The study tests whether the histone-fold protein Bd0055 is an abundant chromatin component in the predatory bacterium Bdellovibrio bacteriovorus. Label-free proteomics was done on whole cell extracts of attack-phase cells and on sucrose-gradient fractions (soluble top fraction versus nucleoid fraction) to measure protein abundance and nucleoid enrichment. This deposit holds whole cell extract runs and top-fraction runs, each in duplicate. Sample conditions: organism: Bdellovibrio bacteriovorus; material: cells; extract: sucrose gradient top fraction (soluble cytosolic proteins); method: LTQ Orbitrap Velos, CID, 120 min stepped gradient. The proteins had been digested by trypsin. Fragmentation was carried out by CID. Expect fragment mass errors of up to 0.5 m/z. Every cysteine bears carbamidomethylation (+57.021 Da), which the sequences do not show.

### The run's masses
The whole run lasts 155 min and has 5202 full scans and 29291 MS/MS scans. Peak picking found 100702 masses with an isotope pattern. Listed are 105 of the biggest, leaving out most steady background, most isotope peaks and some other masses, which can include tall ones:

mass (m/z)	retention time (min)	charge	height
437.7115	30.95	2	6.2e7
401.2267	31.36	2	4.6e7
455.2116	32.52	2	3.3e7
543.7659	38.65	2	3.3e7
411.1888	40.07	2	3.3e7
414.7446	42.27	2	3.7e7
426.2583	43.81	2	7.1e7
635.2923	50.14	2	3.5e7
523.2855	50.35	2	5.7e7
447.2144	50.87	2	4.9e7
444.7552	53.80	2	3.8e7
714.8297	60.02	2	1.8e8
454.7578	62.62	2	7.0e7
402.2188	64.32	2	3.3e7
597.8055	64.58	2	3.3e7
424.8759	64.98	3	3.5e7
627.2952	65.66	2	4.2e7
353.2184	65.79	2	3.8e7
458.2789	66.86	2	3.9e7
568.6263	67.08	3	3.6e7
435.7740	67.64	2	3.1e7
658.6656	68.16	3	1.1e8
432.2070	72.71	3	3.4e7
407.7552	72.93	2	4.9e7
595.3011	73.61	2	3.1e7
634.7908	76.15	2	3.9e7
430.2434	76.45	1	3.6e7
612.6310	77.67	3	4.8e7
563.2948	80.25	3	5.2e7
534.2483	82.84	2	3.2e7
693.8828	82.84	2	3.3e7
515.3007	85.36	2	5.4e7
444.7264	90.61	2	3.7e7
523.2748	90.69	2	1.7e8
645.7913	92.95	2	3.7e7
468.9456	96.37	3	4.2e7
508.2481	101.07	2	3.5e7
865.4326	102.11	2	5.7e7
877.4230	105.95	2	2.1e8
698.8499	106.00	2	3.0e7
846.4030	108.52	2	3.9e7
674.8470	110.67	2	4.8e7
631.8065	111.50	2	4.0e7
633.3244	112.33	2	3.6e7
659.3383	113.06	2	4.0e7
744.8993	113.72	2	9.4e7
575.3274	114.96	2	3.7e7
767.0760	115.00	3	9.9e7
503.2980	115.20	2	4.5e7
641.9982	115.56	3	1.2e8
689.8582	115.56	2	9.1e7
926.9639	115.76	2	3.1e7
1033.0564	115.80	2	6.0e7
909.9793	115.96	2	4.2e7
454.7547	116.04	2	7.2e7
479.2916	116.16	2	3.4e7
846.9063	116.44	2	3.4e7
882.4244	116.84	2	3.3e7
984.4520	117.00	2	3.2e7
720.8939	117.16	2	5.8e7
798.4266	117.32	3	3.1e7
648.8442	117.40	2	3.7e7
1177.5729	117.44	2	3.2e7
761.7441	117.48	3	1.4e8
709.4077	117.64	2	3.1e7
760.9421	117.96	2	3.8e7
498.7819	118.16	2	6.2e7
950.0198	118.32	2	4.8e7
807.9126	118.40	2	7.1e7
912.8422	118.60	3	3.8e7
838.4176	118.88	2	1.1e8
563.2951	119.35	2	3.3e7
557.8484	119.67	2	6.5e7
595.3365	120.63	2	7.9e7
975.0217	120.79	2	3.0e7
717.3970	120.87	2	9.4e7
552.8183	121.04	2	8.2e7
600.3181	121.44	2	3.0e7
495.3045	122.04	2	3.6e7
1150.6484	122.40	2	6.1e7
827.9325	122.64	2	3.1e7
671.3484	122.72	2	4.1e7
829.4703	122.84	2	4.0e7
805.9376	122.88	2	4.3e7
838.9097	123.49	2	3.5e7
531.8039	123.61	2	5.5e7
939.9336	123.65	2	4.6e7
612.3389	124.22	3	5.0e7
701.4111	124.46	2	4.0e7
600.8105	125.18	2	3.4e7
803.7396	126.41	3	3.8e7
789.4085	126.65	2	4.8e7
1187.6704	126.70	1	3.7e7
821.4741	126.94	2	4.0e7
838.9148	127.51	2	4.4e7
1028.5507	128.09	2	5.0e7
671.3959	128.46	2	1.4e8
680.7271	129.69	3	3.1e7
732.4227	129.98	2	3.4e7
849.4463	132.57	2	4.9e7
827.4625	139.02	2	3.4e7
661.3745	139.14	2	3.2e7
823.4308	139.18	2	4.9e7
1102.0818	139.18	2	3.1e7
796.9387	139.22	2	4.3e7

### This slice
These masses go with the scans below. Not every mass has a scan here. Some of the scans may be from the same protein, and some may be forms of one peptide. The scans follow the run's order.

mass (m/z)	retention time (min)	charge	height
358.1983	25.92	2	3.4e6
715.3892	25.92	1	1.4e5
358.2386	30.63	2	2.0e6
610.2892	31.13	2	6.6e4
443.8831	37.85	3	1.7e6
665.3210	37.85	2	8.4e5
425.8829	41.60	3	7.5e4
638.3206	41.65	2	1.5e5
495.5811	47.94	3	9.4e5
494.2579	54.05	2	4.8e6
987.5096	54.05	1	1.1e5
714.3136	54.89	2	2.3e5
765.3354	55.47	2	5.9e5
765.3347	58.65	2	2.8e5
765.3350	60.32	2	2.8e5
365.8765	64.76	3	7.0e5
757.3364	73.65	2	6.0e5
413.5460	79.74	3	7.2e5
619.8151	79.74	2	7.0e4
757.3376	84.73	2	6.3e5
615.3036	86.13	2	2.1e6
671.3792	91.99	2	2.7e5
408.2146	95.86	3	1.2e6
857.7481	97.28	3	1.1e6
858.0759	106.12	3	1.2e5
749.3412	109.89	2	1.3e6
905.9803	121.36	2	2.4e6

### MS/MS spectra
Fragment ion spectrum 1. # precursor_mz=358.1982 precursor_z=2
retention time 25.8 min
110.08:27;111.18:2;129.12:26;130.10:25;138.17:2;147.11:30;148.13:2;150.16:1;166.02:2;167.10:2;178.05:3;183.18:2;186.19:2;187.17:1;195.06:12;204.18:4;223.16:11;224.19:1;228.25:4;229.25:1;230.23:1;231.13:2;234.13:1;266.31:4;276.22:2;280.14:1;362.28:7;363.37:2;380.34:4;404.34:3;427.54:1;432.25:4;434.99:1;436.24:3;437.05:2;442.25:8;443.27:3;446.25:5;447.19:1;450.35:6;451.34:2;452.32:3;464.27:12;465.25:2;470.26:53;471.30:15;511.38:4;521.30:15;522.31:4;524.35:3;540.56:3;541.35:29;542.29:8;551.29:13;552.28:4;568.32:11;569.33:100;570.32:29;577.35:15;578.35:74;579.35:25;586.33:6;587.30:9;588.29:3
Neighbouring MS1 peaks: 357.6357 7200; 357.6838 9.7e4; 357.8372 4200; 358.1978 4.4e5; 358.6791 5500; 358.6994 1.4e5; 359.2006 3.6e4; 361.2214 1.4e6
Peptide candidates:
1. HGAGFVK (99%)
Fragment assignments:
110.08:27 ?;111.18:2 ?;129.12:26 y1-H2O;130.10:25 ?;138.17:2 ?;147.11:30 y1;148.13:2 ?;150.16:1 ?;166.02:2 ?;167.10:2 ?;178.05:3 ?;183.18:2 ?;186.19:2 ?;187.17:1 ?;195.06:12 b2;204.18:4 ?;223.16:11 ?;224.19:1 ?;228.25:4 y2-H2O;229.25:1 ?;230.23:1 ?;231.13:2 ?;234.13:1 ?;266.31:4 ?;276.22:2 ?;280.14:1 ?;362.28:7 ?;363.37:2 ?;380.34:4 ?;404.34:3 ?;427.54:1 ?;432.25:4 y4-H2O;434.99:1 ?;436.24:3 ?;437.05:2 ?;442.25:8 a5;443.27:3 ?;446.25:5 ?;447.19:1 ?;450.35:6 y4;451.34:2 y4 isotope;452.32:3 b5-H2O;464.27:12 ?;465.25:2 ?;470.26:53 b5;471.30:15 b5 isotope;511.38:4 ?;521.30:15 y5;522.31:4 y5 isotope;524.35:3 ?;540.56:3 ?;541.35:29 a6;542.29:8 ?;551.29:13 b6-H2O;552.28:4 b6-H2O isotope;568.32:11 ?;569.33:100 b6;570.32:29 b6 isotope;577.35:15 ?;578.35:74 y6;579.35:25 y6 isotope;586.33:6 ?;587.30:9 ?;588.29:3 ?

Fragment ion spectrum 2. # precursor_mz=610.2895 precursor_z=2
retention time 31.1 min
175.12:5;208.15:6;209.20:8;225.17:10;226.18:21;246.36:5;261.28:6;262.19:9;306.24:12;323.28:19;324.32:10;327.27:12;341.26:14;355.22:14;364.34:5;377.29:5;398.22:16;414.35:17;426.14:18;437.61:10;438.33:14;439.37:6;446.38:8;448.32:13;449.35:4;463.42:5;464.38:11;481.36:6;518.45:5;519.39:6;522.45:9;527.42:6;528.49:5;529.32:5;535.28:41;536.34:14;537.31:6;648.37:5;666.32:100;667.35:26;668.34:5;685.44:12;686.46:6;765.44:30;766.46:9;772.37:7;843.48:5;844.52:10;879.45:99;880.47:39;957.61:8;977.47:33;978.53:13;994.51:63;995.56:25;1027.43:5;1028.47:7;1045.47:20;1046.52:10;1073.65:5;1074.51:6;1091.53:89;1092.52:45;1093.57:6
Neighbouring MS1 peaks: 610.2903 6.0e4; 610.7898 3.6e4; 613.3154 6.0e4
Peptide candidates:
1. KPDNVMSASDR (99%)
Fragment assignments:
175.12:5 y1;208.15:6 b2-H2O;209.20:8 b2-NH3;225.17:10 ?;226.18:21 b2;246.36:5 ?;261.28:6 ?;262.19:9 ?;306.24:12 ?;323.28:19 b3-H2O;324.32:10 ?;327.27:12 ?;341.26:14 b3;355.22:14 ?;364.34:5 ?;377.29:5 y3;398.22:16 ?;414.35:17 ?;426.14:18 ?;437.61:10 ?;438.33:14 b4-NH3;439.37:6 ?;446.38:8 ?;448.32:13 y4;449.35:4 y4 isotope;463.42:5 ?;464.38:11 ?;481.36:6 ?;518.45:5 ?;519.39:6 ?;522.45:9 ?;527.42:6 ?;528.49:5 ?;529.32:5 ?;535.28:41 y5;536.34:14 ?;537.31:6 ?;648.37:5 y6-H2O;666.32:100 y6;667.35:26 ?;668.34:5 ?;685.44:12 b6;686.46:6 b6 isotope;765.44:30 y7;766.46:9 y7 isotope;772.37:7 b7;843.48:5 b8;844.52:10 ?;879.45:99 y8;880.47:39 y8 isotope;957.61:8 ?;977.47:33 y9-NH3;978.53:13 y9-NH3 isotope;994.51:63 y9;995.56:25 y9 isotope;1027.43:5 b10-H2O;1028.47:7 b10-NH3;1045.47:20 b10;1046.52:10 b10 isotope;1073.65:5 y10-H2O;1074.51:6 y10-NH3;1091.53:89 y10;1092.52:45 y10 isotope;1093.57:6 ?

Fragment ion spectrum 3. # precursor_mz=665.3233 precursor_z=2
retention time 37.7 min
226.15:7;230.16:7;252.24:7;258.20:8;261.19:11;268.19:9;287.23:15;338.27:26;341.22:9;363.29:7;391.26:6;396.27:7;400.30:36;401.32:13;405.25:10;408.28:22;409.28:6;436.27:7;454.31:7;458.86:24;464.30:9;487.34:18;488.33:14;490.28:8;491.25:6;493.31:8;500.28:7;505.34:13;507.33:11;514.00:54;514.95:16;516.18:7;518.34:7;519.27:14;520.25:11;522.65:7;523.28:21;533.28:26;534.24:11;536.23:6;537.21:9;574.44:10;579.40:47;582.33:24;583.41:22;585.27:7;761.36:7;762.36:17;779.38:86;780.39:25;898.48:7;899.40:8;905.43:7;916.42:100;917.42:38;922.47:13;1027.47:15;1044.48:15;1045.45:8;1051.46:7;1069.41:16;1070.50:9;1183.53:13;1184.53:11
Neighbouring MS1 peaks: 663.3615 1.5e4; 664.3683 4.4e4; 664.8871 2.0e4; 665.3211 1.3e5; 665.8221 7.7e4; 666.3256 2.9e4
Peptide candidates:
1. ATLQHNPCFNK (95%)
Fragment assignments:
226.15:7 ?;230.16:7 ?;252.24:7 ?;258.20:8 a3;261.19:11 y2;268.19:9 b3-H2O;287.23:15 ?;338.27:26 ?;341.22:9 ?;363.29:7 ?;391.26:6 y3-NH3;396.27:7 b4-H2O;400.30:36 ?;401.32:13 ?;405.25:10 ?;408.28:22 y3;409.28:6 y3 isotope;436.27:7 ?;454.31:7 ?;458.86:24 y7^2+;464.30:9 ?;487.34:18 ?;488.33:14 ?;490.28:8 ?;491.25:6 ?;493.31:8 ?;500.28:7 ?;505.34:13 ?;507.33:11 ?;514.00:54 ?;514.95:16 ?;516.18:7 ?;518.34:7 ?;519.27:14 ?;520.25:11 ?;522.65:7 y8^2+;523.28:21 ?;533.28:26 b5-H2O;534.24:11 ?;536.23:6 ?;537.21:9 ?;574.44:10 ?;579.40:47 y9^2+;582.33:24 ?;583.41:22 ?;585.27:7 ?;761.36:7 y6-H2O;762.36:17 b7;779.38:86 y6;780.39:25 y6 isotope;898.48:7 y7-H2O;899.40:8 y7-NH3;905.43:7 b8-NH3;916.42:100 y7;917.42:38 y7 isotope;922.47:13 b8;1027.47:15 y8-NH3;1044.48:15 y8;1045.45:8 y8 isotope;1051.46:7 b9-H2O;1069.41:16 b9;1070.50:9 b9 isotope;1183.53:13 b10;1184.53:11 b10 isotope

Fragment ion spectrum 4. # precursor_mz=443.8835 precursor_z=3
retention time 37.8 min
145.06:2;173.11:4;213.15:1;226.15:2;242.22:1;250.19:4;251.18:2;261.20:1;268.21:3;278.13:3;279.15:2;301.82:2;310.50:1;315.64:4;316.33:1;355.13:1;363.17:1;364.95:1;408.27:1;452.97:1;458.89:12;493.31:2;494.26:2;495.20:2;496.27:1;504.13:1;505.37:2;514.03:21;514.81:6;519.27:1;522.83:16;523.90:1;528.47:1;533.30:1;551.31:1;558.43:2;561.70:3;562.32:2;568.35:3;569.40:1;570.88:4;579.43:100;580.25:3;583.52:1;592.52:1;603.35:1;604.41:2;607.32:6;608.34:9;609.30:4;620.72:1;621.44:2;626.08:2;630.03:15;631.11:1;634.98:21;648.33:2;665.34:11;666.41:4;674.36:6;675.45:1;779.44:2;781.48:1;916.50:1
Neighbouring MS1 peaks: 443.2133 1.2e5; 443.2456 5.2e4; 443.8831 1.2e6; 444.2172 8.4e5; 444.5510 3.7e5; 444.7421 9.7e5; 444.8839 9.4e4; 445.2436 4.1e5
Same neutral mass as scan 3, at another charge and at about the same time. The peaks in common include that scan's y7^2+, y8^2+ and y9^2+.
Peptide candidates:
1. ATLQHNPCFNK (99%)
Fragment assignments:
145.06:2 ?;173.11:4 b2;213.15:1 ?;226.15:2 ?;242.22:1 ?;250.19:4 ?;251.18:2 ?;261.20:1 ?;268.21:3 b3-H2O;278.13:3 ?;279.15:2 ?;301.82:2 ?;310.50:1 ?;315.64:4 ?;316.33:1 ?;355.13:1 ?;363.17:1 ?;364.95:1 ?;408.27:1 ?;452.97:1 ?;458.89:12 y7^2+;493.31:2 ?;494.26:2 ?;495.20:2 ?;496.27:1 ?;504.13:1 ?;505.37:2 ?;514.03:21 y8-H2O^2+ or y8-NH3^2+;514.81:6 ?;519.27:1 ?;522.83:16 y8^2+;523.90:1 ?;528.47:1 ?;533.30:1 ?;551.31:1 ?;558.43:2 ?;561.70:3 ?;562.32:2 ?;568.35:3 y4;569.40:1 y4 isotope;570.88:4 ?;579.43:100 y9^2+;580.25:3 ?;583.52:1 ?;592.52:1 ?;603.35:1 ?;604.41:2 ?;607.32:6 ?;608.34:9 ?;609.30:4 ?;620.72:1 ?;621.44:2 ?;626.08:2 ?;630.03:15 y10^2+;631.11:1 ?;634.98:21 ?;648.33:2 ?;665.34:11 y5 or b6;666.41:4 ?;674.36:6 ?;675.45:1 ?;779.44:2 ?;781.48:1 ?;916.50:1 ?

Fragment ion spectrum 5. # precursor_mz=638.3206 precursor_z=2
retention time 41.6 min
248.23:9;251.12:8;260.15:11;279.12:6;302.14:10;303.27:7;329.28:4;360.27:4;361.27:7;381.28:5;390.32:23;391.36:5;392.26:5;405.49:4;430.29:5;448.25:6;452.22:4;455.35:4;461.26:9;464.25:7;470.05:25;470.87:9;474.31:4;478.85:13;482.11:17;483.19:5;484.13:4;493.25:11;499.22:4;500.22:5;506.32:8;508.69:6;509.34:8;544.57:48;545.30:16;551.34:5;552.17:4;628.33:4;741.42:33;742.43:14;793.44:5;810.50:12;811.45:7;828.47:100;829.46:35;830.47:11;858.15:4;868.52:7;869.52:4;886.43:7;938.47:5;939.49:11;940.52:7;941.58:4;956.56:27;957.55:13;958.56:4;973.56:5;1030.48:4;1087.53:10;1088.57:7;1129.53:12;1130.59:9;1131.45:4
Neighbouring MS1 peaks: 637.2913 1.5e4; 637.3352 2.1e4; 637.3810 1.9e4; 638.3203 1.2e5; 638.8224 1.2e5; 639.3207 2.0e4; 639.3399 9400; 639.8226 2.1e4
Peptide candidates:
1. STMQSLTHSGVK (99%)
Fragment assignments:
248.23:9 ?;251.12:8 ?;260.15:11 ?;279.12:6 ?;302.14:10 b3-H2O;303.27:7 ?;329.28:4 ?;360.27:4 ?;361.27:7 ?;381.28:5 ?;390.32:23 y4;391.36:5 y4 isotope;392.26:5 ?;405.49:4 ?;430.29:5 b4-H2O;448.25:6 b4;452.22:4 ?;455.35:4 ?;461.26:9 ?;464.25:7 ?;470.05:25 ?;470.87:9 ?;474.31:4 ?;478.85:13 y9^2+;482.11:17 ?;483.19:5 ?;484.13:4 ?;493.25:11 ?;499.22:4 ?;500.22:5 ?;506.32:8 ?;508.69:6 ?;509.34:8 y5-H2O;544.57:48 y10^2+;545.30:16 ?;551.34:5 ?;552.17:4 ?;628.33:4 y6;741.42:33 y7;742.43:14 y7 isotope;793.44:5 ?;810.50:12 y8-H2O;811.45:7 ?;828.47:100 y8;829.46:35 y8 isotope;830.47:11 ?;858.15:4 ?;868.52:7 b8-H2O;869.52:4 ?;886.43:7 b8;938.47:5 y9-H2O;939.49:11 y9-NH3;940.52:7 y9-NH3 isotope;941.58:4 ?;956.56:27 y9;957.55:13 y9 isotope;958.56:4 ?;973.56:5 b9;1030.48:4 b10;1087.53:10 y10;1088.57:7 y10 isotope;1129.53:12 b11;1130.59:9 b11 isotope;1131.45:4 ?

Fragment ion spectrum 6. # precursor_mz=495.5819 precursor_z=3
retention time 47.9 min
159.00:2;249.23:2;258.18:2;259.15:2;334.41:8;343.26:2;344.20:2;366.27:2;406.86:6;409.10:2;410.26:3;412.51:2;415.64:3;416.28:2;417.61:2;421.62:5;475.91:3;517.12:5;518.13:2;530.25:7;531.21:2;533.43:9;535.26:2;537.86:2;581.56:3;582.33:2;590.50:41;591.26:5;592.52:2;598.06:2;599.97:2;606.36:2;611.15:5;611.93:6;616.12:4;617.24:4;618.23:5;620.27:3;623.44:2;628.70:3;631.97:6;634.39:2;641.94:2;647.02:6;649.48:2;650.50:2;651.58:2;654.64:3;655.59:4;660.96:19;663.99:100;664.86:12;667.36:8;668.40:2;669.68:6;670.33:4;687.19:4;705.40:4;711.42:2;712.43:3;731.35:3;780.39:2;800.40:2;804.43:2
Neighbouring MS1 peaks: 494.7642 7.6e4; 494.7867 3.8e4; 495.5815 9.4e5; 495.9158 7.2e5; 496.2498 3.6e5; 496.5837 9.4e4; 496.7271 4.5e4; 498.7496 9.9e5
Peptide candidates:
1. GTM[+15.9949]NDVALHHFVK (99%)
Fragment assignments:
159.00:2 ?;249.23:2 ?;258.18:2 ?;259.15:2 ?;334.41:8 ?;343.26:2 ?;344.20:2 ?;366.27:2 ?;406.86:6 ?;409.10:2 ?;410.26:3 ?;412.51:2 ?;415.64:3 ?;416.28:2 ?;417.61:2 ?;421.62:5 ?;475.91:3 y8^2+;517.12:5 b5-H2O;518.13:2 b5-H2O isotope;530.25:7 y4;531.21:2 y4 isotope;533.43:9 y9^2+;535.26:2 b5;537.86:2 ?;581.56:3 ?;582.33:2 ?;590.50:41 y10^2+;591.26:5 ?;592.52:2 ?;598.06:2 ?;599.97:2 ?;606.36:2 ?;611.15:5 ?;611.93:6 ?;616.12:4 ?;617.24:4 ?;618.23:5 ?;620.27:3 b11^2+;623.44:2 ?;628.70:3 ?;631.97:6 ?;634.39:2 ?;641.94:2 ?;647.02:6 ?;649.48:2 ?;650.50:2 ?;651.58:2 ?;654.64:3 ?;655.59:4 ?;660.96:19 b12-H2O^2+;663.99:100 y11^2+;664.86:12 ?;667.36:8 y5;668.40:2 y5 isotope;669.68:6 ?;670.33:4 ?;687.19:4 ?;705.40:4 ?;711.42:2 ?;712.43:3 ?;731.35:3 ?;780.39:2 y6;800.40:2 ?;804.43:2 ?

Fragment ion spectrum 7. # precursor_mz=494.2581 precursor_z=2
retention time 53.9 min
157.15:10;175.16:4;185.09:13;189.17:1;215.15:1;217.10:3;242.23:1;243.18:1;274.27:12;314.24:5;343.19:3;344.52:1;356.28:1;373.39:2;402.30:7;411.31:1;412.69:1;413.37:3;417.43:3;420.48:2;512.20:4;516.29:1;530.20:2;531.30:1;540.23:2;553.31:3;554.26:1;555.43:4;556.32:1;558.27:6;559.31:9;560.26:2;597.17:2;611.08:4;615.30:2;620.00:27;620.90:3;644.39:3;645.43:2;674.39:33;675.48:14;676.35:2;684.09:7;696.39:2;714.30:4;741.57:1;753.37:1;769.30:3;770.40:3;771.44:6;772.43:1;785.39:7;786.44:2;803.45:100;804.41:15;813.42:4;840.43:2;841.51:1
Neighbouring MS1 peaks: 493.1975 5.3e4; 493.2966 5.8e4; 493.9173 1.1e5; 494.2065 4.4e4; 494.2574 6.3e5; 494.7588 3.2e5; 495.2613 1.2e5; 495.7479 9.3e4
Peptide candidates:
1. AIEDEGVVR (99%)
Fragment assignments:
157.15:10 a2 or y1-H2O;175.16:4 y1;185.09:13 b2;189.17:1 ?;215.15:1 ?;217.10:3 ?;242.23:1 ?;243.18:1 ?;274.27:12 y2;314.24:5 b3;343.19:3 ?;344.52:1 ?;356.28:1 ?;373.39:2 ?;402.30:7 y7^2+;411.31:1 ?;412.69:1 ?;413.37:3 y4-NH3;417.43:3 ?;420.48:2 ?;512.20:4 ?;516.29:1 ?;530.20:2 ?;531.30:1 ?;540.23:2 ?;553.31:3 ?;554.26:1 ?;555.43:4 ?;556.32:1 ?;558.27:6 b5;559.31:9 y5;560.26:2 y5 isotope;597.17:2 ?;611.08:4 ?;615.30:2 b6;620.00:27 ?;620.90:3 ?;644.39:3 ?;645.43:2 ?;674.39:33 y6;675.48:14 y6 isotope;676.35:2 ?;684.09:7 ?;696.39:2 ?;714.30:4 b7;741.57:1 ?;753.37:1 ?;769.30:3 ?;770.40:3 ?;771.44:6 ?;772.43:1 ?;785.39:7 ?;786.44:2 ?;803.45:100 y7;804.41:15 y7 isotope;813.42:4 b8;840.43:2 ?;841.51:1 ?

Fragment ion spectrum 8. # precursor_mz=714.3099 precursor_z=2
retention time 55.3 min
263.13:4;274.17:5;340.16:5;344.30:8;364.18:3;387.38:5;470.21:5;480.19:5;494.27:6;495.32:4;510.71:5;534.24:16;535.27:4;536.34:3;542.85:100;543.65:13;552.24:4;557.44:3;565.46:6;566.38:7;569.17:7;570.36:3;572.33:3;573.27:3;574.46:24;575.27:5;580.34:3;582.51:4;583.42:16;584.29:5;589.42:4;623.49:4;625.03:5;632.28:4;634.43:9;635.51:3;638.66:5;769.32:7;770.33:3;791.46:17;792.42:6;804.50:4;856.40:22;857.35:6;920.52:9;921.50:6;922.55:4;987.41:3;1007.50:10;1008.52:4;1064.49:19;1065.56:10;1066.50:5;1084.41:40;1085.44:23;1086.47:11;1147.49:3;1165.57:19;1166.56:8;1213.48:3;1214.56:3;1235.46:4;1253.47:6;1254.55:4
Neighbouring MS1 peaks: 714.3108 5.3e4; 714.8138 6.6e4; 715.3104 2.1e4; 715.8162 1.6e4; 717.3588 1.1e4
Peptide candidates:
1. DM[+15.9949]TGSEQEM[+15.9949]IVR (99%)
Fragment assignments:
263.13:4 b2;274.17:5 y2;340.16:5 ?;344.30:8 ?;364.18:3 b3;387.38:5 y3;470.21:5 ?;480.19:5 a5;494.27:6 ?;495.32:4 ?;510.71:5 ?;534.24:16 y4;535.27:4 y4 isotope;536.34:3 ?;542.85:100 ?;543.65:13 ?;552.24:4 ?;557.44:3 ?;565.46:6 ?;566.38:7 ?;569.17:7 ?;570.36:3 ?;572.33:3 ?;573.27:3 ?;574.46:24 y10-H2O^2+;575.27:5 ?;580.34:3 ?;582.51:4 ?;583.42:16 y10^2+;584.29:5 ?;589.42:4 ?;623.49:4 ?;625.03:5 ?;632.28:4 ?;634.43:9 ?;635.51:3 ?;638.66:5 ?;769.32:7 ?;770.33:3 ?;791.46:17 y6;792.42:6 y6 isotope;804.50:4 ?;856.40:22 ?;857.35:6 ?;920.52:9 y7;921.50:6 y7 isotope;922.55:4 ?;987.41:3 ?;1007.50:10 y8;1008.52:4 y8 isotope;1064.49:19 y9;1065.56:10 y9 isotope;1066.50:5 ?;1084.41:40 ?;1085.44:23 ?;1086.47:11 ?;1147.49:3 y10-H2O;1165.57:19 y10;1166.56:8 y10 isotope;1213.48:3 ?;1214.56:3 ?;1235.46:4 b11-H2O;1253.47:6 b11;1254.55:4 b11 isotope

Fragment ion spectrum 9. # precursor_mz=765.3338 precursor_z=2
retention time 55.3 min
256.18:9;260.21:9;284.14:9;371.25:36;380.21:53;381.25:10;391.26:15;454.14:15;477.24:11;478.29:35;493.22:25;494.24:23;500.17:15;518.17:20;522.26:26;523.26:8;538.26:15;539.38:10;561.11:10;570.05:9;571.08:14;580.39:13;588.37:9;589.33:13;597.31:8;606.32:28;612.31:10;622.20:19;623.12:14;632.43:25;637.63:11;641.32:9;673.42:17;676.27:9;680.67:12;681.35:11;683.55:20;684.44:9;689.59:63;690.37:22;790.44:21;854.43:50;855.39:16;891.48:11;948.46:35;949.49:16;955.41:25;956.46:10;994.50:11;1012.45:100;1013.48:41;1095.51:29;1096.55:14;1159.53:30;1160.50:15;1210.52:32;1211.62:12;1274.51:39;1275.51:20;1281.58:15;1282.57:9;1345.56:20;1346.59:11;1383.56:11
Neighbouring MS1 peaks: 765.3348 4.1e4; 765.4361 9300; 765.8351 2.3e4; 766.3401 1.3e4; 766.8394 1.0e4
Peptide candidates:
1. SPADM[+15.9949]GTTM[+15.9949]QSMLK (95%)
Fragment assignments:
256.18:9 b3;260.21:9 y2;284.14:9 ?;371.25:36 b4;380.21:53 ?;381.25:10 ?;391.26:15 y3;454.14:15 ?;477.24:11 ?;478.29:35 y4;493.22:25 ?;494.24:23 ?;500.17:15 b5-H2O;518.17:20 b5;522.26:26 ?;523.26:8 ?;538.26:15 ?;539.38:10 ?;561.11:10 ?;570.05:9 ?;571.08:14 ?;580.39:13 y10^2+;588.37:9 ?;589.33:13 y5-NH3;597.31:8 ?;606.32:28 y5;612.31:10 ?;622.20:19 ?;623.12:14 ?;632.43:25 ?;637.63:11 ?;641.32:9 ?;673.42:17 y12^2+;676.27:9 b7;680.67:12 ?;681.35:11 ?;683.55:20 ?;684.44:9 ?;689.59:63 ?;690.37:22 ?;790.44:21 ?;854.43:50 y7;855.39:16 y7 isotope;891.48:11 ?;948.46:35 ?;949.49:16 ?;955.41:25 y8;956.46:10 y8 isotope;994.50:11 y9-H2O;1012.45:100 y9;1013.48:41 y9 isotope;1095.51:29 ?;1096.55:14 ?;1159.53:30 y10;1160.50:15 y10 isotope;1210.52:32 ?;1211.62:12 ?;1274.51:39 y11;1275.51:20 y11 isotope;1281.58:15 ?;1282.57:9 ?;1345.56:20 y12;1346.59:11 y12 isotope;1383.56:11 b13

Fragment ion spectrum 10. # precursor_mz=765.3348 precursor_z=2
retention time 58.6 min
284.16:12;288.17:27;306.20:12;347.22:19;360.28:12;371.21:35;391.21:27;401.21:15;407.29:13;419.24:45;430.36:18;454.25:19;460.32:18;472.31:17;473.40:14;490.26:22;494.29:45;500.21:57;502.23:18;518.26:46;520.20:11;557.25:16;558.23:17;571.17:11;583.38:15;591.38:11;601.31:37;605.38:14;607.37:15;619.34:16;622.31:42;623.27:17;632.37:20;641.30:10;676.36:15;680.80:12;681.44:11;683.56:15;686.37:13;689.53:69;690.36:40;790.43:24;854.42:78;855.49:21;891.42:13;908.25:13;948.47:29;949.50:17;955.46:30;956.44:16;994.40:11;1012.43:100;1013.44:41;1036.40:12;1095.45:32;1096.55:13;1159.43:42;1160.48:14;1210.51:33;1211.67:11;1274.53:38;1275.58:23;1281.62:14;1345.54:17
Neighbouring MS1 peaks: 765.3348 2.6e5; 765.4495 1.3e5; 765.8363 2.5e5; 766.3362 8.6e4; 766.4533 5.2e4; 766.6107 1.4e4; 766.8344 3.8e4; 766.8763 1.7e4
Same precursor as scan 9, but 3 min later. A modification may sit on another residue here, which would move the fragments between the two sites. Shared peaks include scan 9's b5, b7, y7, y8, y9, y10, y11 and y12.
Peptide candidates:
1. SPADM[+15.9949]GTTMQSM[+15.9949]LK (99%)
Fragment assignments:
284.16:12 ?;288.17:27 ?;306.20:12 ?;347.22:19 ?;360.28:12 ?;371.21:35 b4;391.21:27 ?;401.21:15 ?;407.29:13 y3;419.24:45 ?;430.36:18 ?;454.25:19 ?;460.32:18 ?;472.31:17 ?;473.40:14 ?;490.26:22 a5;494.29:45 y4;500.21:57 b5-H2O;502.23:18 ?;518.26:46 b5;520.20:11 ?;557.25:16 b6-H2O;558.23:17 ?;571.17:11 ?;583.38:15 ?;591.38:11 ?;601.31:37 ?;605.38:14 ?;607.37:15 ?;619.34:16 ?;622.31:42 y5;623.27:17 y5 isotope;632.37:20 ?;641.30:10 ?;676.36:15 b7;680.80:12 ?;681.44:11 ?;683.56:15 ?;686.37:13 ?;689.53:69 ?;690.36:40 ?;790.43:24 ?;854.42:78 y7;855.49:21 y7 isotope;891.42:13 ?;908.25:13 b9;948.47:29 ?;949.50:17 ?;955.46:30 y8;956.44:16 y8 isotope;994.40:11 ?;1012.43:100 y9;1013.44:41 y9 isotope;1036.40:12 b10;1095.45:32 ?;1096.55:13 ?;1159.43:42 y10;1160.48:14 y10 isotope;1210.51:33 ?;1211.67:11 ?;1274.53:38 y11;1275.58:23 y11 isotope;1281.62:14 ?;1345.54:17 y12

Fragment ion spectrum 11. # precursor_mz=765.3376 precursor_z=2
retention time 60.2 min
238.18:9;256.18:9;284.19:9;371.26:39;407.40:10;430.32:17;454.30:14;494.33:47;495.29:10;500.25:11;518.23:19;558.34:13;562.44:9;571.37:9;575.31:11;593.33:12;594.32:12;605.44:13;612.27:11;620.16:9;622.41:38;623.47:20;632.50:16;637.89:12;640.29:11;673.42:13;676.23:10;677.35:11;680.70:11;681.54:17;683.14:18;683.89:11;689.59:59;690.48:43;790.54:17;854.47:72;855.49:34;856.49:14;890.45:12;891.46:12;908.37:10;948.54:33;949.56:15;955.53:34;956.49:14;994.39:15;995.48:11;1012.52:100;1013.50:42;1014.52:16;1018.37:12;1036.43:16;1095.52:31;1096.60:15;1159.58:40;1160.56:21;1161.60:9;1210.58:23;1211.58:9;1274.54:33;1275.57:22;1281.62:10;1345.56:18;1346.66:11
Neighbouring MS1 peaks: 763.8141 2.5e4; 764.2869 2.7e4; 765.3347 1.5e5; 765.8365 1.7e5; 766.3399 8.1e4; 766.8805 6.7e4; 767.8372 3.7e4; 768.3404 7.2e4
The same precursor as scan 10, but 2 min later. Shared peaks include scan 10's y4, y5, y7, y8, y9, y10, y11 and y12.
Peptide candidates:
1. SPADM[+15.9949]GTTMQSM[+15.9949]LK (99%)
Fragment assignments:
238.18:9 b3-H2O;256.18:9 b3;284.19:9 ?;371.26:39 b4;407.40:10 y3;430.32:17 ?;454.30:14 ?;494.33:47 y4;495.29:10 y4 isotope;500.25:11 b5-H2O;518.23:19 b5;558.34:13 ?;562.44:9 ?;571.37:9 ?;575.31:11 b6;593.33:12 ?;594.32:12 ?;605.44:13 ?;612.27:11 ?;620.16:9 ?;622.41:38 y5;623.47:20 y5 isotope;632.50:16 ?;637.89:12 y11^2+;640.29:11 ?;673.42:13 y12^2+;676.23:10 b7;677.35:11 ?;680.70:11 ?;681.54:17 ?;683.14:18 ?;683.89:11 ?;689.59:59 ?;690.48:43 ?;790.54:17 ?;854.47:72 y7;855.49:34 y7 isotope;856.49:14 ?;890.45:12 b9-H2O;891.46:12 ?;908.37:10 b9;948.54:33 ?;949.56:15 ?;955.53:34 y8;956.49:14 y8 isotope;994.39:15 ?;995.48:11 ?;1012.52:100 y9;1013.50:42 y9 isotope;1014.52:16 ?;1018.37:12 b10-H2O;1036.43:16 b10;1095.52:31 ?;1096.60:15 ?;1159.58:40 y10;1160.56:21 y10 isotope;1161.60:9 ?;1210.58:23 ?;1211.58:9 ?;1274.54:33 y11;1275.57:22 y11 isotope;1281.62:10 ?;1345.56:18 y12;1346.66:11 y12 isotope

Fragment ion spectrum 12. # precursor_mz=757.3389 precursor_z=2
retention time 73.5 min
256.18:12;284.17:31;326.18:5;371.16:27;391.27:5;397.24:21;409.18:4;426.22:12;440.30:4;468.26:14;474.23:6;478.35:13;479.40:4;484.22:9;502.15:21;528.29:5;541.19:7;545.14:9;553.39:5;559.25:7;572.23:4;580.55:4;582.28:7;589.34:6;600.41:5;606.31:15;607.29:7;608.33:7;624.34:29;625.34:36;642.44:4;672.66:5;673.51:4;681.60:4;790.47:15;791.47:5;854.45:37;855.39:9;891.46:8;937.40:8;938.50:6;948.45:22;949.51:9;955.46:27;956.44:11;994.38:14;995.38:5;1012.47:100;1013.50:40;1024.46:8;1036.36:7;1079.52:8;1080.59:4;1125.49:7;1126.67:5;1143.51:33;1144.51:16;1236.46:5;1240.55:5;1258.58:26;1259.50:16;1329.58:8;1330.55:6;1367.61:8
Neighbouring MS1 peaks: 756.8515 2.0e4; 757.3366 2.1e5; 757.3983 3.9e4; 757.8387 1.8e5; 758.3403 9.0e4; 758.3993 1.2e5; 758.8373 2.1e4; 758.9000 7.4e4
Compared with scan 9, the neutral mass is about 15.99 Da lighter. Shared peaks include that scan's b3, b4, y3, y5, y7, y8 and y9. Moved by the same mass, divided by the ion's charge: that scan's b5 to 502.15, b13 to 1367.61, y10 to 1143.51, y10^2+ to 572.23, y11 to 1258.58.
Peptide candidates:
1. SPADMGTTM[+15.9949]QSMLK (99%)
Fragment assignments:
256.18:12 b3;284.17:31 ?;326.18:5 ?;371.16:27 b4;391.27:5 y3;397.24:21 ?;409.18:4 ?;426.22:12 ?;440.30:4 ?;468.26:14 ?;474.23:6 a5;478.35:13 y4 or y8^2+;479.40:4 ?;484.22:9 b5-H2O;502.15:21 b5;528.29:5 ?;541.19:7 b6-H2O;545.14:9 ?;553.39:5 ?;559.25:7 b6;572.23:4 y10^2+;580.55:4 ?;582.28:7 ?;589.34:6 y5-NH3;600.41:5 ?;606.31:15 y5;607.29:7 y5 isotope;608.33:7 ?;624.34:29 ?;625.34:36 ?;642.44:4 ?;672.66:5 ?;673.51:4 ?;681.60:4 ?;790.47:15 ?;791.47:5 ?;854.45:37 y7;855.39:9 y7 isotope;891.46:8 ?;937.40:8 y8-H2O;938.50:6 ?;948.45:22 ?;949.51:9 ?;955.46:27 y8;956.44:11 y8 isotope;994.38:14 y9-H2O;995.38:5 ?;1012.47:100 y9;1013.50:40 y9 isotope;1024.46:8 ?;1036.36:7 b10;1079.52:8 ?;1080.59:4 ?;1125.49:7 y10-H2O;1126.67:5 y10-H2O isotope;1143.51:33 y10;1144.51:16 y10 isotope;1236.46:5 b12-H2O;1240.55:5 y11-H2O;1258.58:26 y11;1259.50:16 y11 isotope;1329.58:8 y12;1330.55:6 y12 isotope;1367.61:8 b13

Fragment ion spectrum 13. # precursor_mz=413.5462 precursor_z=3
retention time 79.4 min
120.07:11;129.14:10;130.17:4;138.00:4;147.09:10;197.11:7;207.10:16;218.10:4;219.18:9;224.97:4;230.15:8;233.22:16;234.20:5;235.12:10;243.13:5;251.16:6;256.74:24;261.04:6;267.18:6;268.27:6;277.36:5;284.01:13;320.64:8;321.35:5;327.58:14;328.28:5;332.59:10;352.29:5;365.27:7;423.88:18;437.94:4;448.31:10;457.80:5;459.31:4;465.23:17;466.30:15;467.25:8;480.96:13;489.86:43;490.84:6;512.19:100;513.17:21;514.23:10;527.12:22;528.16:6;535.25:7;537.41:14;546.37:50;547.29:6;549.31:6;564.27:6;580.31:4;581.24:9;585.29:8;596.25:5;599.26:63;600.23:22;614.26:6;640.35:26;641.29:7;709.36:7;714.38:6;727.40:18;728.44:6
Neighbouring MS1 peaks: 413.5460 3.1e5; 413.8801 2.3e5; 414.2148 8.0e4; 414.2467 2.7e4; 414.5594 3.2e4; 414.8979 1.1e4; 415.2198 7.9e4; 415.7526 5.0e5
Peptide candidates:
1. FLHEISFAM[+15.9949]K (99%)
Fragment assignments:
120.07:11 immonium F;129.14:10 y1-H2O;130.17:4 ?;138.00:4 ?;147.09:10 y1;197.11:7 ?;207.10:16 ?;218.10:4 ?;219.18:9 ?;224.97:4 ?;230.15:8 ?;233.22:16 a2;234.20:5 ?;235.12:10 ?;243.13:5 b2-H2O;251.16:6 ?;256.74:24 y4^2+;261.04:6 b2;267.18:6 ?;268.27:6 ?;277.36:5 ?;284.01:13 ?;320.64:8 b5^2+;321.35:5 ?;327.58:14 ?;328.28:5 ?;332.59:10 ?;352.29:5 ?;365.27:7 y3;423.88:18 ?;437.94:4 ?;448.31:10 ?;457.80:5 ?;459.31:4 ?;465.23:17 ?;466.30:15 ?;467.25:8 ?;480.96:13 ?;489.86:43 y8^2+;490.84:6 ?;512.19:100 y4;513.17:21 y4 isotope;514.23:10 ?;527.12:22 b4;528.16:6 b4 isotope;535.25:7 ?;537.41:14 ?;546.37:50 y9^2+;547.29:6 ?;549.31:6 ?;564.27:6 ?;580.31:4 ?;581.24:9 y5-H2O;585.29:8 ?;596.25:5 ?;599.26:63 y5;600.23:22 y5 isotope;614.26:6 ?;640.35:26 b5;641.29:7 b5 isotope;709.36:7 b6-H2O;714.38:6 ?;727.40:18 b6;728.44:6 b6 isotope

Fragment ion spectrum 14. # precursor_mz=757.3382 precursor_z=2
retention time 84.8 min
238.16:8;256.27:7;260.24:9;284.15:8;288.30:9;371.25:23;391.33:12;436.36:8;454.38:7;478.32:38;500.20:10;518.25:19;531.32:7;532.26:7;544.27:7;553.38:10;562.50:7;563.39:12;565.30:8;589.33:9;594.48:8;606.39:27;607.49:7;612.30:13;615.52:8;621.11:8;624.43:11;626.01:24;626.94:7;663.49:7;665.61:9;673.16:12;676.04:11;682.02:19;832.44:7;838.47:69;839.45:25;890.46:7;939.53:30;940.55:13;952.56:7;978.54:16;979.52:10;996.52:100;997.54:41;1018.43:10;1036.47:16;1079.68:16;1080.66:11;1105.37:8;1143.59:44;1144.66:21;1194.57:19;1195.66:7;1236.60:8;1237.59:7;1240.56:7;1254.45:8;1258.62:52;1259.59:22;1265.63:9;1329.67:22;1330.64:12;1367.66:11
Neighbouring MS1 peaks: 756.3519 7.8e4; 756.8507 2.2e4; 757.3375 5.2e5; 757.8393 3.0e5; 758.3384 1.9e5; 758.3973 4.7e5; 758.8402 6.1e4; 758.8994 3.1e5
The same precursor as scan 12, but 11 min later. A modification may sit on another residue here, which would move the fragments between the two sites. Shared peaks include that scan's b4, b10, b13, y3, y5, y10, y11 and y12.
Peptide candidates:
1. SPADM[+15.9949]GTTMQSMLK (99%)
Fragment assignments:
238.16:8 b3-H2O;256.27:7 b3;260.24:9 y2;284.15:8 ?;288.30:9 ?;371.25:23 b4;391.33:12 y3;436.36:8 ?;454.38:7 ?;478.32:38 y4;500.20:10 b5-H2O;518.25:19 b5;531.32:7 ?;532.26:7 ?;544.27:7 ?;553.38:10 ?;562.50:7 ?;563.39:12 ?;565.30:8 ?;589.33:9 y5-NH3;594.48:8 ?;606.39:27 y5;607.49:7 y5 isotope;612.30:13 ?;615.52:8 ?;621.11:8 ?;624.43:11 ?;626.01:24 ?;626.94:7 ?;663.49:7 ?;665.61:9 y12^2+;673.16:12 ?;676.04:11 ?;682.02:19 ?;832.44:7 ?;838.47:69 y7;839.45:25 y7 isotope;890.46:7 b9-H2O;939.53:30 y8;940.55:13 y8 isotope;952.56:7 ?;978.54:16 y9-H2O;979.52:10 ?;996.52:100 y9;997.54:41 y9 isotope;1018.43:10 b10-H2O;1036.47:16 b10;1079.68:16 ?;1080.66:11 ?;1105.37:8 ?;1143.59:44 y10;1144.66:21 y10 isotope;1194.57:19 ?;1195.66:7 ?;1236.60:8 b12-H2O;1237.59:7 ?;1240.56:7 y11-H2O;1254.45:8 b12;1258.62:52 y11;1259.59:22 y11 isotope;1265.63:9 ?;1329.67:22 y12;1330.64:12 y12 isotope;1367.66:11 b13

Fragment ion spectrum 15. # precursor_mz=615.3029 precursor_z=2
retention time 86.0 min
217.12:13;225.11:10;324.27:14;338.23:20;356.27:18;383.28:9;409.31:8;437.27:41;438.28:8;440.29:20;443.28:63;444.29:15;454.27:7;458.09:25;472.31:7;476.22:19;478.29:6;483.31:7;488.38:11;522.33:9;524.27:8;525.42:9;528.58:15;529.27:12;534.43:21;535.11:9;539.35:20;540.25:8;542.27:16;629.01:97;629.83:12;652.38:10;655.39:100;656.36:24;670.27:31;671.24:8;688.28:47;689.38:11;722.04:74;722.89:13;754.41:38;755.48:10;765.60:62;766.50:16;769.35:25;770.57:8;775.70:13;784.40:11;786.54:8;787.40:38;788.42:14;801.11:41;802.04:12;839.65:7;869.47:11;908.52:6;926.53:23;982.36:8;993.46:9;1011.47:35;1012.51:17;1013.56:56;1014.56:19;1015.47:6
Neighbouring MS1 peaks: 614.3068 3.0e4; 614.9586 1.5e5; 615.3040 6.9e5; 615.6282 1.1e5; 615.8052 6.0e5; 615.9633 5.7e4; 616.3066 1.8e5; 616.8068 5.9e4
Peptide candidates:
1. TDSGDVLVSHIS (99%)
Fragment assignments:
217.12:13 b2;225.11:10 ?;324.27:14 ?;338.23:20 y3-H2O;356.27:18 y3;383.28:9 ?;409.31:8 ?;437.27:41 ?;438.28:8 ?;440.29:20 ?;443.28:63 y4;444.29:15 y4 isotope;454.27:7 ?;458.09:25 b5-H2O;472.31:7 ?;476.22:19 b5;478.29:6 ?;483.31:7 ?;488.38:11 ?;522.33:9 ?;524.27:8 y5-H2O;525.42:9 ?;528.58:15 ?;529.27:12 ?;534.43:21 ?;535.11:9 ?;539.35:20 ?;540.25:8 ?;542.27:16 y5;629.01:97 ?;629.83:12 ?;652.38:10 ?;655.39:100 y6;656.36:24 y6 isotope;670.27:31 ?;671.24:8 ?;688.28:47 b7;689.38:11 b7 isotope;722.04:74 ?;722.89:13 ?;754.41:38 y7;755.48:10 y7 isotope;765.60:62 ?;766.50:16 ?;769.35:25 b8-H2O;770.57:8 ?;775.70:13 ?;784.40:11 ?;786.54:8 ?;787.40:38 b8;788.42:14 b8 isotope;801.11:41 ?;802.04:12 ?;839.65:7 ?;869.47:11 y8;908.52:6 y9-H2O;926.53:23 y9;982.36:8 ?;993.46:9 b10-H2O;1011.47:35 b10;1012.51:17 b10 isotope;1013.56:56 y10;1014.56:19 y10 isotope;1015.47:6 ?

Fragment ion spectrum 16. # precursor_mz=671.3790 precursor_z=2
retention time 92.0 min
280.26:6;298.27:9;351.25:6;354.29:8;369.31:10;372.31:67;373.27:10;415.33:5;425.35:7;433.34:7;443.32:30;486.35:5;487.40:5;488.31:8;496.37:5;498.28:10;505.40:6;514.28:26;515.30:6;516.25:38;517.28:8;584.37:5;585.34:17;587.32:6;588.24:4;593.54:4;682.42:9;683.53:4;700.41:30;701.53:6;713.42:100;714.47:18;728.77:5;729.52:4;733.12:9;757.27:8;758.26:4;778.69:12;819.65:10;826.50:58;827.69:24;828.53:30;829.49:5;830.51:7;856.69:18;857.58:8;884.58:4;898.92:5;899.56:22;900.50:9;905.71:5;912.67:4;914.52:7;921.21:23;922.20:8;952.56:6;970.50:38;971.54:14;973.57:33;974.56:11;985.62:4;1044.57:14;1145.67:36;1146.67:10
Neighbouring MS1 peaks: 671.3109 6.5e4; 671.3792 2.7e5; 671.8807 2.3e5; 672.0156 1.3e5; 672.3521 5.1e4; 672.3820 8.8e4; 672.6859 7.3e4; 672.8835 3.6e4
Peptide candidates:
1. PVTAFIAGAAAPAGK (99%)
Fragment assignments:
280.26:6 b3-H2O;298.27:9 b3;351.25:6 b4-H2O;354.29:8 y4-H2O;369.31:10 b4;372.31:67 y4;373.27:10 y4 isotope;415.33:5 ?;425.35:7 y5-H2O;433.34:7 ?;443.32:30 y5;486.35:5 ?;487.40:5 y11^2+;488.31:8 a5;496.37:5 y6-H2O;498.28:10 b5-H2O;505.40:6 ?;514.28:26 y6;515.30:6 y6 isotope;516.25:38 b5;517.28:8 b5 isotope;584.37:5 ?;585.34:17 y7;587.32:6 ?;588.24:4 ?;593.54:4 ?;682.42:9 b7-H2O;683.53:4 b7-H2O isotope;700.41:30 b7;701.53:6 b7 isotope;713.42:100 y9;714.47:18 y9 isotope;728.77:5 ?;729.52:4 ?;733.12:9 ?;757.27:8 ?;758.26:4 ?;778.69:12 ?;819.65:10 ?;826.50:58 y10;827.69:24 y10 isotope;828.53:30 b9;829.49:5 b9 isotope;830.51:7 ?;856.69:18 ?;857.58:8 ?;884.58:4 ?;898.92:5 ?;899.56:22 b10;900.50:9 b10 isotope;905.71:5 ?;912.67:4 ?;914.52:7 ?;921.21:23 ?;922.20:8 ?;952.56:6 b11-H2O;970.50:38 b11;971.54:14 b11 isotope;973.57:33 y11;974.56:11 y11 isotope;985.62:4 ?;1044.57:14 y12;1145.67:36 y13;1146.67:10 y13 isotope

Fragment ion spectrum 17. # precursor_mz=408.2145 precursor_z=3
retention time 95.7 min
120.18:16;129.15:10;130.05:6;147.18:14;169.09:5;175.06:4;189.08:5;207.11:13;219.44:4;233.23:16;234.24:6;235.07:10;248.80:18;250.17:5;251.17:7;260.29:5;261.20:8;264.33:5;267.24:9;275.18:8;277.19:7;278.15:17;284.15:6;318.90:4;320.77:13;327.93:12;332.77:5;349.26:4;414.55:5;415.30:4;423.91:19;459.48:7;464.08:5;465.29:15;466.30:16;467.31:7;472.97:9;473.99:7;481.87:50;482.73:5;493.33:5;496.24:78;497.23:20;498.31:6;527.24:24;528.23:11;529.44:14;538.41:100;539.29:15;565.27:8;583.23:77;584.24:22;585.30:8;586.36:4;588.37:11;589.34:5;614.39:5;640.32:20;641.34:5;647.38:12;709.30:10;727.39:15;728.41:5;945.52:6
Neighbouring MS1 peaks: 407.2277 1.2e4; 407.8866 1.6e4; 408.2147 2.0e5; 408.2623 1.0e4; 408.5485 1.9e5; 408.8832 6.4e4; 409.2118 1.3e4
Against scan 13, the neutral mass is about 16.00 Da lighter. Recurring here: that scan's b2, b4, b5, b5^2+, b6 and y1. Moved by the same mass, divided by the ion's charge: that scan's y3 to 349.26, y4 to 496.24, y4^2+ to 248.80, y5 to 583.23, y8^2+ to 481.87.
Peptide candidates:
1. FLHEISFAMK (99%)
Fragment assignments:
120.18:16 ?;129.15:10 y1-H2O;130.05:6 ?;147.18:14 y1;169.09:5 ?;175.06:4 y3^2+;189.08:5 ?;207.11:13 ?;219.44:4 ?;233.23:16 a2;234.24:6 ?;235.07:10 ?;248.80:18 y4^2+;250.17:5 ?;251.17:7 ?;260.29:5 ?;261.20:8 b2;264.33:5 ?;267.24:9 ?;275.18:8 ?;277.19:7 ?;278.15:17 y2;284.15:6 ?;318.90:4 ?;320.77:13 b5^2+;327.93:12 ?;332.77:5 ?;349.26:4 y3;414.55:5 ?;415.30:4 ?;423.91:19 ?;459.48:7 ?;464.08:5 ?;465.29:15 ?;466.30:16 ?;467.31:7 ?;472.97:9 ?;473.99:7 ?;481.87:50 y8^2+;482.73:5 ?;493.33:5 ?;496.24:78 y4;497.23:20 y4 isotope;498.31:6 ?;527.24:24 b4;528.23:11 b4 isotope;529.44:14 y9-H2O^2+;538.41:100 y9^2+;539.29:15 ?;565.27:8 y5-H2O;583.23:77 y5;584.24:22 y5 isotope;585.30:8 ?;586.36:4 ?;588.37:11 ?;589.34:5 ?;614.39:5 ?;640.32:20 b5;641.34:5 b5 isotope;647.38:12 ?;709.30:10 b6-H2O;727.39:15 b6;728.41:5 b6 isotope;945.52:6 b8

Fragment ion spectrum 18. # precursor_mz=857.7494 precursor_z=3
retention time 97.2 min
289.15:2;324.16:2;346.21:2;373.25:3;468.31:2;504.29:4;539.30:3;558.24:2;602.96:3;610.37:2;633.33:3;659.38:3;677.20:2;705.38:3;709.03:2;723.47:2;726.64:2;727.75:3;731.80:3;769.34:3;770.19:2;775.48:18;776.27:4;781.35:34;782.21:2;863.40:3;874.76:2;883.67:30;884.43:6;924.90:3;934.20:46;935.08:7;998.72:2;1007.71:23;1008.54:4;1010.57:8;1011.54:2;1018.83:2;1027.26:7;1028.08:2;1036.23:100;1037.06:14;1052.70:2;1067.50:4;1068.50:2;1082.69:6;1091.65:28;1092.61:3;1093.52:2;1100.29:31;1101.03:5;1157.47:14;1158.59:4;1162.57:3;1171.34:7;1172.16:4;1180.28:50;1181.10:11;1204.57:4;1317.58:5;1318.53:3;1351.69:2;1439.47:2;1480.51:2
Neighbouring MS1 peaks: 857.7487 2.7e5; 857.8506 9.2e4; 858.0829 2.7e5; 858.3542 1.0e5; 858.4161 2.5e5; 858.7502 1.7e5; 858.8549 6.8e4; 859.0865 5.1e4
Peptide candidates:
1. VICQGFTGAQGTFHSEQALAYGTK (70%)
2. VICQGFTGAQGTFHSEQAIAYGTK (25%)
These differ only by I and L, which have the same mass.
Fragment assignments for the leading candidate:
289.15:2 ?;324.16:2 ?;346.21:2 ?;373.25:3 b3;468.31:2 ?;504.29:4 ?;539.30:3 y5;558.24:2 b5;602.96:3 y11^2+;610.37:2 ?;633.33:3 ?;659.38:3 ?;677.20:2 ?;705.38:3 ?;709.03:2 ?;723.47:2 ?;726.64:2 ?;727.75:3 ?;731.80:3 ?;769.34:3 ?;770.19:2 ?;775.48:18 ?;776.27:4 ?;781.35:34 y22-H2O^3+;782.21:2 ?;863.40:3 b8;874.76:2 ?;883.67:30 y17^2+;884.43:6 ?;924.90:3 ?;934.20:46 y18^2+;935.08:7 ?;998.72:2 ?;1007.71:23 y19^2+;1008.54:4 ?;1010.57:8 ?;1011.54:2 ?;1018.83:2 ?;1027.26:7 ?;1028.08:2 ?;1036.23:100 y20^2+;1037.06:14 ?;1052.70:2 ?;1067.50:4 y10;1068.50:2 y10 isotope;1082.69:6 ?;1091.65:28 ?;1092.61:3 ?;1093.52:2 ?;1100.29:31 y21^2+;1101.03:5 ?;1157.47:14 ?;1158.59:4 ?;1162.57:3 b22^2+;1171.34:7 ?;1172.16:4 ?;1180.28:50 y22^2+;1181.10:11 ?;1204.57:4 y11;1317.58:5 ?;1318.53:3 ?;1351.69:2 y12;1439.47:2 ?;1480.51:2 ?

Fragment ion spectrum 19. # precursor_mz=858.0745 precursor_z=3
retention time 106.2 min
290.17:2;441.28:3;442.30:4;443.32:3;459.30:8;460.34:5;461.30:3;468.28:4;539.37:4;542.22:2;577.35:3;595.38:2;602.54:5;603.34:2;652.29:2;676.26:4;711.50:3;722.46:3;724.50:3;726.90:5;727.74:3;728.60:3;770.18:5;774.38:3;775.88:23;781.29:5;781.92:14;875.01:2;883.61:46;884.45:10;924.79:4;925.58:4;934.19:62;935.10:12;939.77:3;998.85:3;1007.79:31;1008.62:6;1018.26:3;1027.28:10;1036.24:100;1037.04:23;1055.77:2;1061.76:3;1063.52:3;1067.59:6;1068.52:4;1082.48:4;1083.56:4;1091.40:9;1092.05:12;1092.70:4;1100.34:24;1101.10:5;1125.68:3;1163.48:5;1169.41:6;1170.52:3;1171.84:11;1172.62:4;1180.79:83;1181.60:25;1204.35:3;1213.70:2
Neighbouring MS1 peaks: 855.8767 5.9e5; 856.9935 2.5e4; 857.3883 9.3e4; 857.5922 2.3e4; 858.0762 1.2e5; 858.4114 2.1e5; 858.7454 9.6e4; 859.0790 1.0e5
Peptide candidates:
1. VICQ[+0.9840]GFTGAQGTFHSEQALAYGTK (60%)
2. VICQ[+0.9840]GFTGAQGTFHSEQAIAYGTK (30%)
These differ only by I and L, which have the same mass.
Fragment assignments for the leading candidate:
290.17:2 ?;441.28:3 ?;442.30:4 ?;443.32:3 ?;459.30:8 ?;460.34:5 ?;461.30:3 ?;468.28:4 y4;539.37:4 y5;542.22:2 b5-NH3;577.35:3 ?;595.38:2 ?;602.54:5 ?;603.34:2 ?;652.29:2 y6;676.26:4 ?;711.50:3 ?;722.46:3 ?;724.50:3 ?;726.90:5 y13^2+;727.74:3 ?;728.60:3 ?;770.18:5 ?;774.38:3 ?;775.88:23 ?;781.29:5 ?;781.92:14 ?;875.01:2 ?;883.61:46 y17^2+;884.45:10 ?;924.79:4 ?;925.58:4 ?;934.19:62 y18^2+;935.10:12 ?;939.77:3 ?;998.85:3 ?;1007.79:31 y19^2+;1008.62:6 ?;1018.26:3 ?;1027.28:10 y20-H2O^2+;1036.24:100 y20^2+;1037.04:23 ?;1055.77:2 ?;1061.76:3 ?;1063.52:3 b10;1067.59:6 y10;1068.52:4 y10 isotope;1082.48:4 ?;1083.56:4 ?;1091.40:9 y21-H2O^2+;1092.05:12 ?;1092.70:4 ?;1100.34:24 y21^2+;1101.10:5 ?;1125.68:3 ?;1163.48:5 ?;1169.41:6 ?;1170.52:3 ?;1171.84:11 y22-H2O^2+ or y22-NH3^2+;1172.62:4 ?;1180.79:83 y22^2+;1181.60:25 ?;1204.35:3 ?;1213.70:2 b23^2+

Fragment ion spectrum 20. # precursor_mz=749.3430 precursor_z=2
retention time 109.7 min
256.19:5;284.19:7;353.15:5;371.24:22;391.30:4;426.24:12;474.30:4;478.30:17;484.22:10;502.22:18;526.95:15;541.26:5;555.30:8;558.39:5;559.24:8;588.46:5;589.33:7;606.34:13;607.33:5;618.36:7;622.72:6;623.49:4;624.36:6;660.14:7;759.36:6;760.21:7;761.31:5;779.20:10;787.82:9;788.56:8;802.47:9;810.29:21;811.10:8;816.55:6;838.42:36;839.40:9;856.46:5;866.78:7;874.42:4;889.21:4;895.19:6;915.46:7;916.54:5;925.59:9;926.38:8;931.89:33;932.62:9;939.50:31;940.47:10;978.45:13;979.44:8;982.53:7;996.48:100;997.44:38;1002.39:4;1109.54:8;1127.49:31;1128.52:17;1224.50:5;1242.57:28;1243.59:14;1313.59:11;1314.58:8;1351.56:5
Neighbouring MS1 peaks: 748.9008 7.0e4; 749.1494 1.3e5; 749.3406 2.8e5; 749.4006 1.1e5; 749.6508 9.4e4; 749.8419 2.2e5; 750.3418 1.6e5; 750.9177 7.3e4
Against scan 14, this peptide measures about 15.99 Da lighter. The peaks in common include that scan's b3, b4, y3, y4, y5, y7, y8 and y9. Moved by the same mass: scan 14's b5 to 502.22, b13 to 1351.56, y10 to 1127.49, y11 to 1242.57, y12 to 1313.59.
Peptide candidates:
1. SPADMGTTMQSMLK (99%)
Fragment assignments:
256.19:5 b3;284.19:7 ?;353.15:5 b4-H2O;371.24:22 b4;391.30:4 y3;426.24:12 ?;474.30:4 a5;478.30:17 y4;484.22:10 b5-H2O;502.22:18 b5;526.95:15 ?;541.26:5 b6-H2O;555.30:8 y10-H2O^2+;558.39:5 ?;559.24:8 b6;588.46:5 ?;589.33:7 y5-NH3;606.34:13 y5;607.33:5 y5 isotope;618.36:7 ?;622.72:6 ?;623.49:4 ?;624.36:6 ?;660.14:7 b7;759.36:6 ?;760.21:7 ?;761.31:5 b8;779.20:10 ?;787.82:9 ?;788.56:8 ?;802.47:9 ?;810.29:21 ?;811.10:8 ?;816.55:6 ?;838.42:36 y7;839.40:9 y7 isotope;856.46:5 ?;866.78:7 ?;874.42:4 b9-H2O;889.21:4 ?;895.19:6 ?;915.46:7 ?;916.54:5 ?;925.59:9 ?;926.38:8 ?;931.89:33 ?;932.62:9 ?;939.50:31 y8;940.47:10 y8 isotope;978.45:13 y9-H2O;979.44:8 ?;982.53:7 ?;996.48:100 y9;997.44:38 y9 isotope;1002.39:4 b10-H2O;1109.54:8 y10-H2O;1127.49:31 y10;1128.52:17 y10 isotope;1224.50:5 y11-H2O;1242.57:28 y11;1243.59:14 y11 isotope;1313.59:11 y12;1314.58:8 y12 isotope;1351.56:5 b13

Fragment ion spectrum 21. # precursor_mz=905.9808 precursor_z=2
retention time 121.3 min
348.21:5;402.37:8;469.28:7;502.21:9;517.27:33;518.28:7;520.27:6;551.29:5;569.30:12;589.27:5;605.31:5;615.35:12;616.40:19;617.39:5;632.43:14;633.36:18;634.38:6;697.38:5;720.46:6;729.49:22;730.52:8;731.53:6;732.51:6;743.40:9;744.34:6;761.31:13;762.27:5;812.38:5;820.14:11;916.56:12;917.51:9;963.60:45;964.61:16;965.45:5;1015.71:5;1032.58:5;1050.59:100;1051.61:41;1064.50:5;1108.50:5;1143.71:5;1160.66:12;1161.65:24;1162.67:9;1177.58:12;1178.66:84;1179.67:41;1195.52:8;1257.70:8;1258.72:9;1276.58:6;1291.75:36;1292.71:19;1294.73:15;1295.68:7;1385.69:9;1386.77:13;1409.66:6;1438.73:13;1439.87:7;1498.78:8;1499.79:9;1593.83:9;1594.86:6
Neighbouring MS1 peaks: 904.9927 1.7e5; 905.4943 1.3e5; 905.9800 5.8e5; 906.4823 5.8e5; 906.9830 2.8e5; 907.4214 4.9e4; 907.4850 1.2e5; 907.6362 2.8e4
Peptide candidates: unassigned

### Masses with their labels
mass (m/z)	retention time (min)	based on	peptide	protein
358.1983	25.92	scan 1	HGAGFVK	PilZ domain-containing protein (Q6MPT1)
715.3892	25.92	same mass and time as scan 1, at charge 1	HGAGFVK	PilZ domain-containing protein (Q6MPT1)
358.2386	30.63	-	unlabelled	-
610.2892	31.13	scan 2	KPDNVMSASDR	MotA/TolQ/ExbB proton channel domain-containing protein (Q6MNS0)
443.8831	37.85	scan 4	ATLQHNPCFNK	MotA/TolQ/ExbB proton channel domain-containing protein (Q6MNS0)
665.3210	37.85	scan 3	ATLQHNPCFNK	MotA/TolQ/ExbB proton channel domain-containing protein (Q6MNS0)
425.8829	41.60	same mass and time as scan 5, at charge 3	STMQSLTHSGVK	Uncharacterized protein (Q6MPX1)
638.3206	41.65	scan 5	STMQSLTHSGVK	Uncharacterized protein (Q6MPX1)
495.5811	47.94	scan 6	GTM[+15.9949]NDVALHHFVK	PilZ domain-containing protein (Q6MPT1)
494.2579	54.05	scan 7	AIEDEGVVR	PilZ domain-containing protein (Q6MPT1)
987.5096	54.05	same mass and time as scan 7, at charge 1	AIEDEGVVR	PilZ domain-containing protein (Q6MPT1)
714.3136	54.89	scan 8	DM[+15.9949]TGSEQEM[+15.9949]IVR	Uncharacterized protein (Q6MPX1)
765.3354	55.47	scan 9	SPADM[+15.9949]GTTM[+15.9949]QSMLK	sucD
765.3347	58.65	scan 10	SPADM[+15.9949]GTTMQSM[+15.9949]LK	sucD
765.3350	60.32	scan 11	SPADM[+15.9949]GTTMQSM[+15.9949]LK	sucD
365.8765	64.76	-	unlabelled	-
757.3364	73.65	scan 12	SPADMGTTM[+15.9949]QSMLK	sucD
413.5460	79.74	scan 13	FLHEISFAM[+15.9949]K	MotA/TolQ/ExbB proton channel domain-containing protein (Q6MNS0)
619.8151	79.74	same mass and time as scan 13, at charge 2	FLHEISFAM[+15.9949]K	MotA/TolQ/ExbB proton channel domain-containing protein (Q6MNS0)
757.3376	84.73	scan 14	SPADM[+15.9949]GTTMQSMLK	sucD
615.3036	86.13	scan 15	TDSGDVLVSHIS	PilZ domain-containing protein (Q6MPT1)
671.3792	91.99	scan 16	PVTAFIAGAAAPAGK	sucD
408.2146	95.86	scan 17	FLHEISFAMK	MotA/TolQ/ExbB proton channel domain-containing protein (Q6MNS0)
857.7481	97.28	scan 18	VICQGFTGAQGTFHSEQALAYGTK (I or L uncertain)	sucD
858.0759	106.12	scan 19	VICQ[+0.9840]GFTGAQGTFHSEQALAYGTK (I or L uncertain)	sucD
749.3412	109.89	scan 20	SPADMGTTMQSMLK	sucD
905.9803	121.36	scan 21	unlabelled	-

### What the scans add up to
- Scans 1, 6, 7 and 15: 4 peptides of PilZ domain-containing protein (Bd0760, Q6MPT1). These scans cover residues 119-147 and 158-169 of its 169 residues.
- Scans 2, 3, 4, 13 and 17: 3 peptides of MotA/TolQ/ExbB proton channel domain-containing protein (Bd1168, Q6MNS0). These scans cover residues 93-103, 140-150 and 208-217 of its 301 residues.
- Scans 5 and 8: 2 peptides of Uncharacterized protein (Bd0718, Q6MPX1). These scans cover residues 306-317 and 540-551 of its 578 residues.
- Scans 9, 10, 11, 12, 14, 16, 18, 19 and 20: 3 peptides of Succinate--CoA ligase [ADP-forming] subunit alpha (sucD, Q6MGW0). These scans cover residues 11-34, 229-243 and 276-289 of its 290 residues.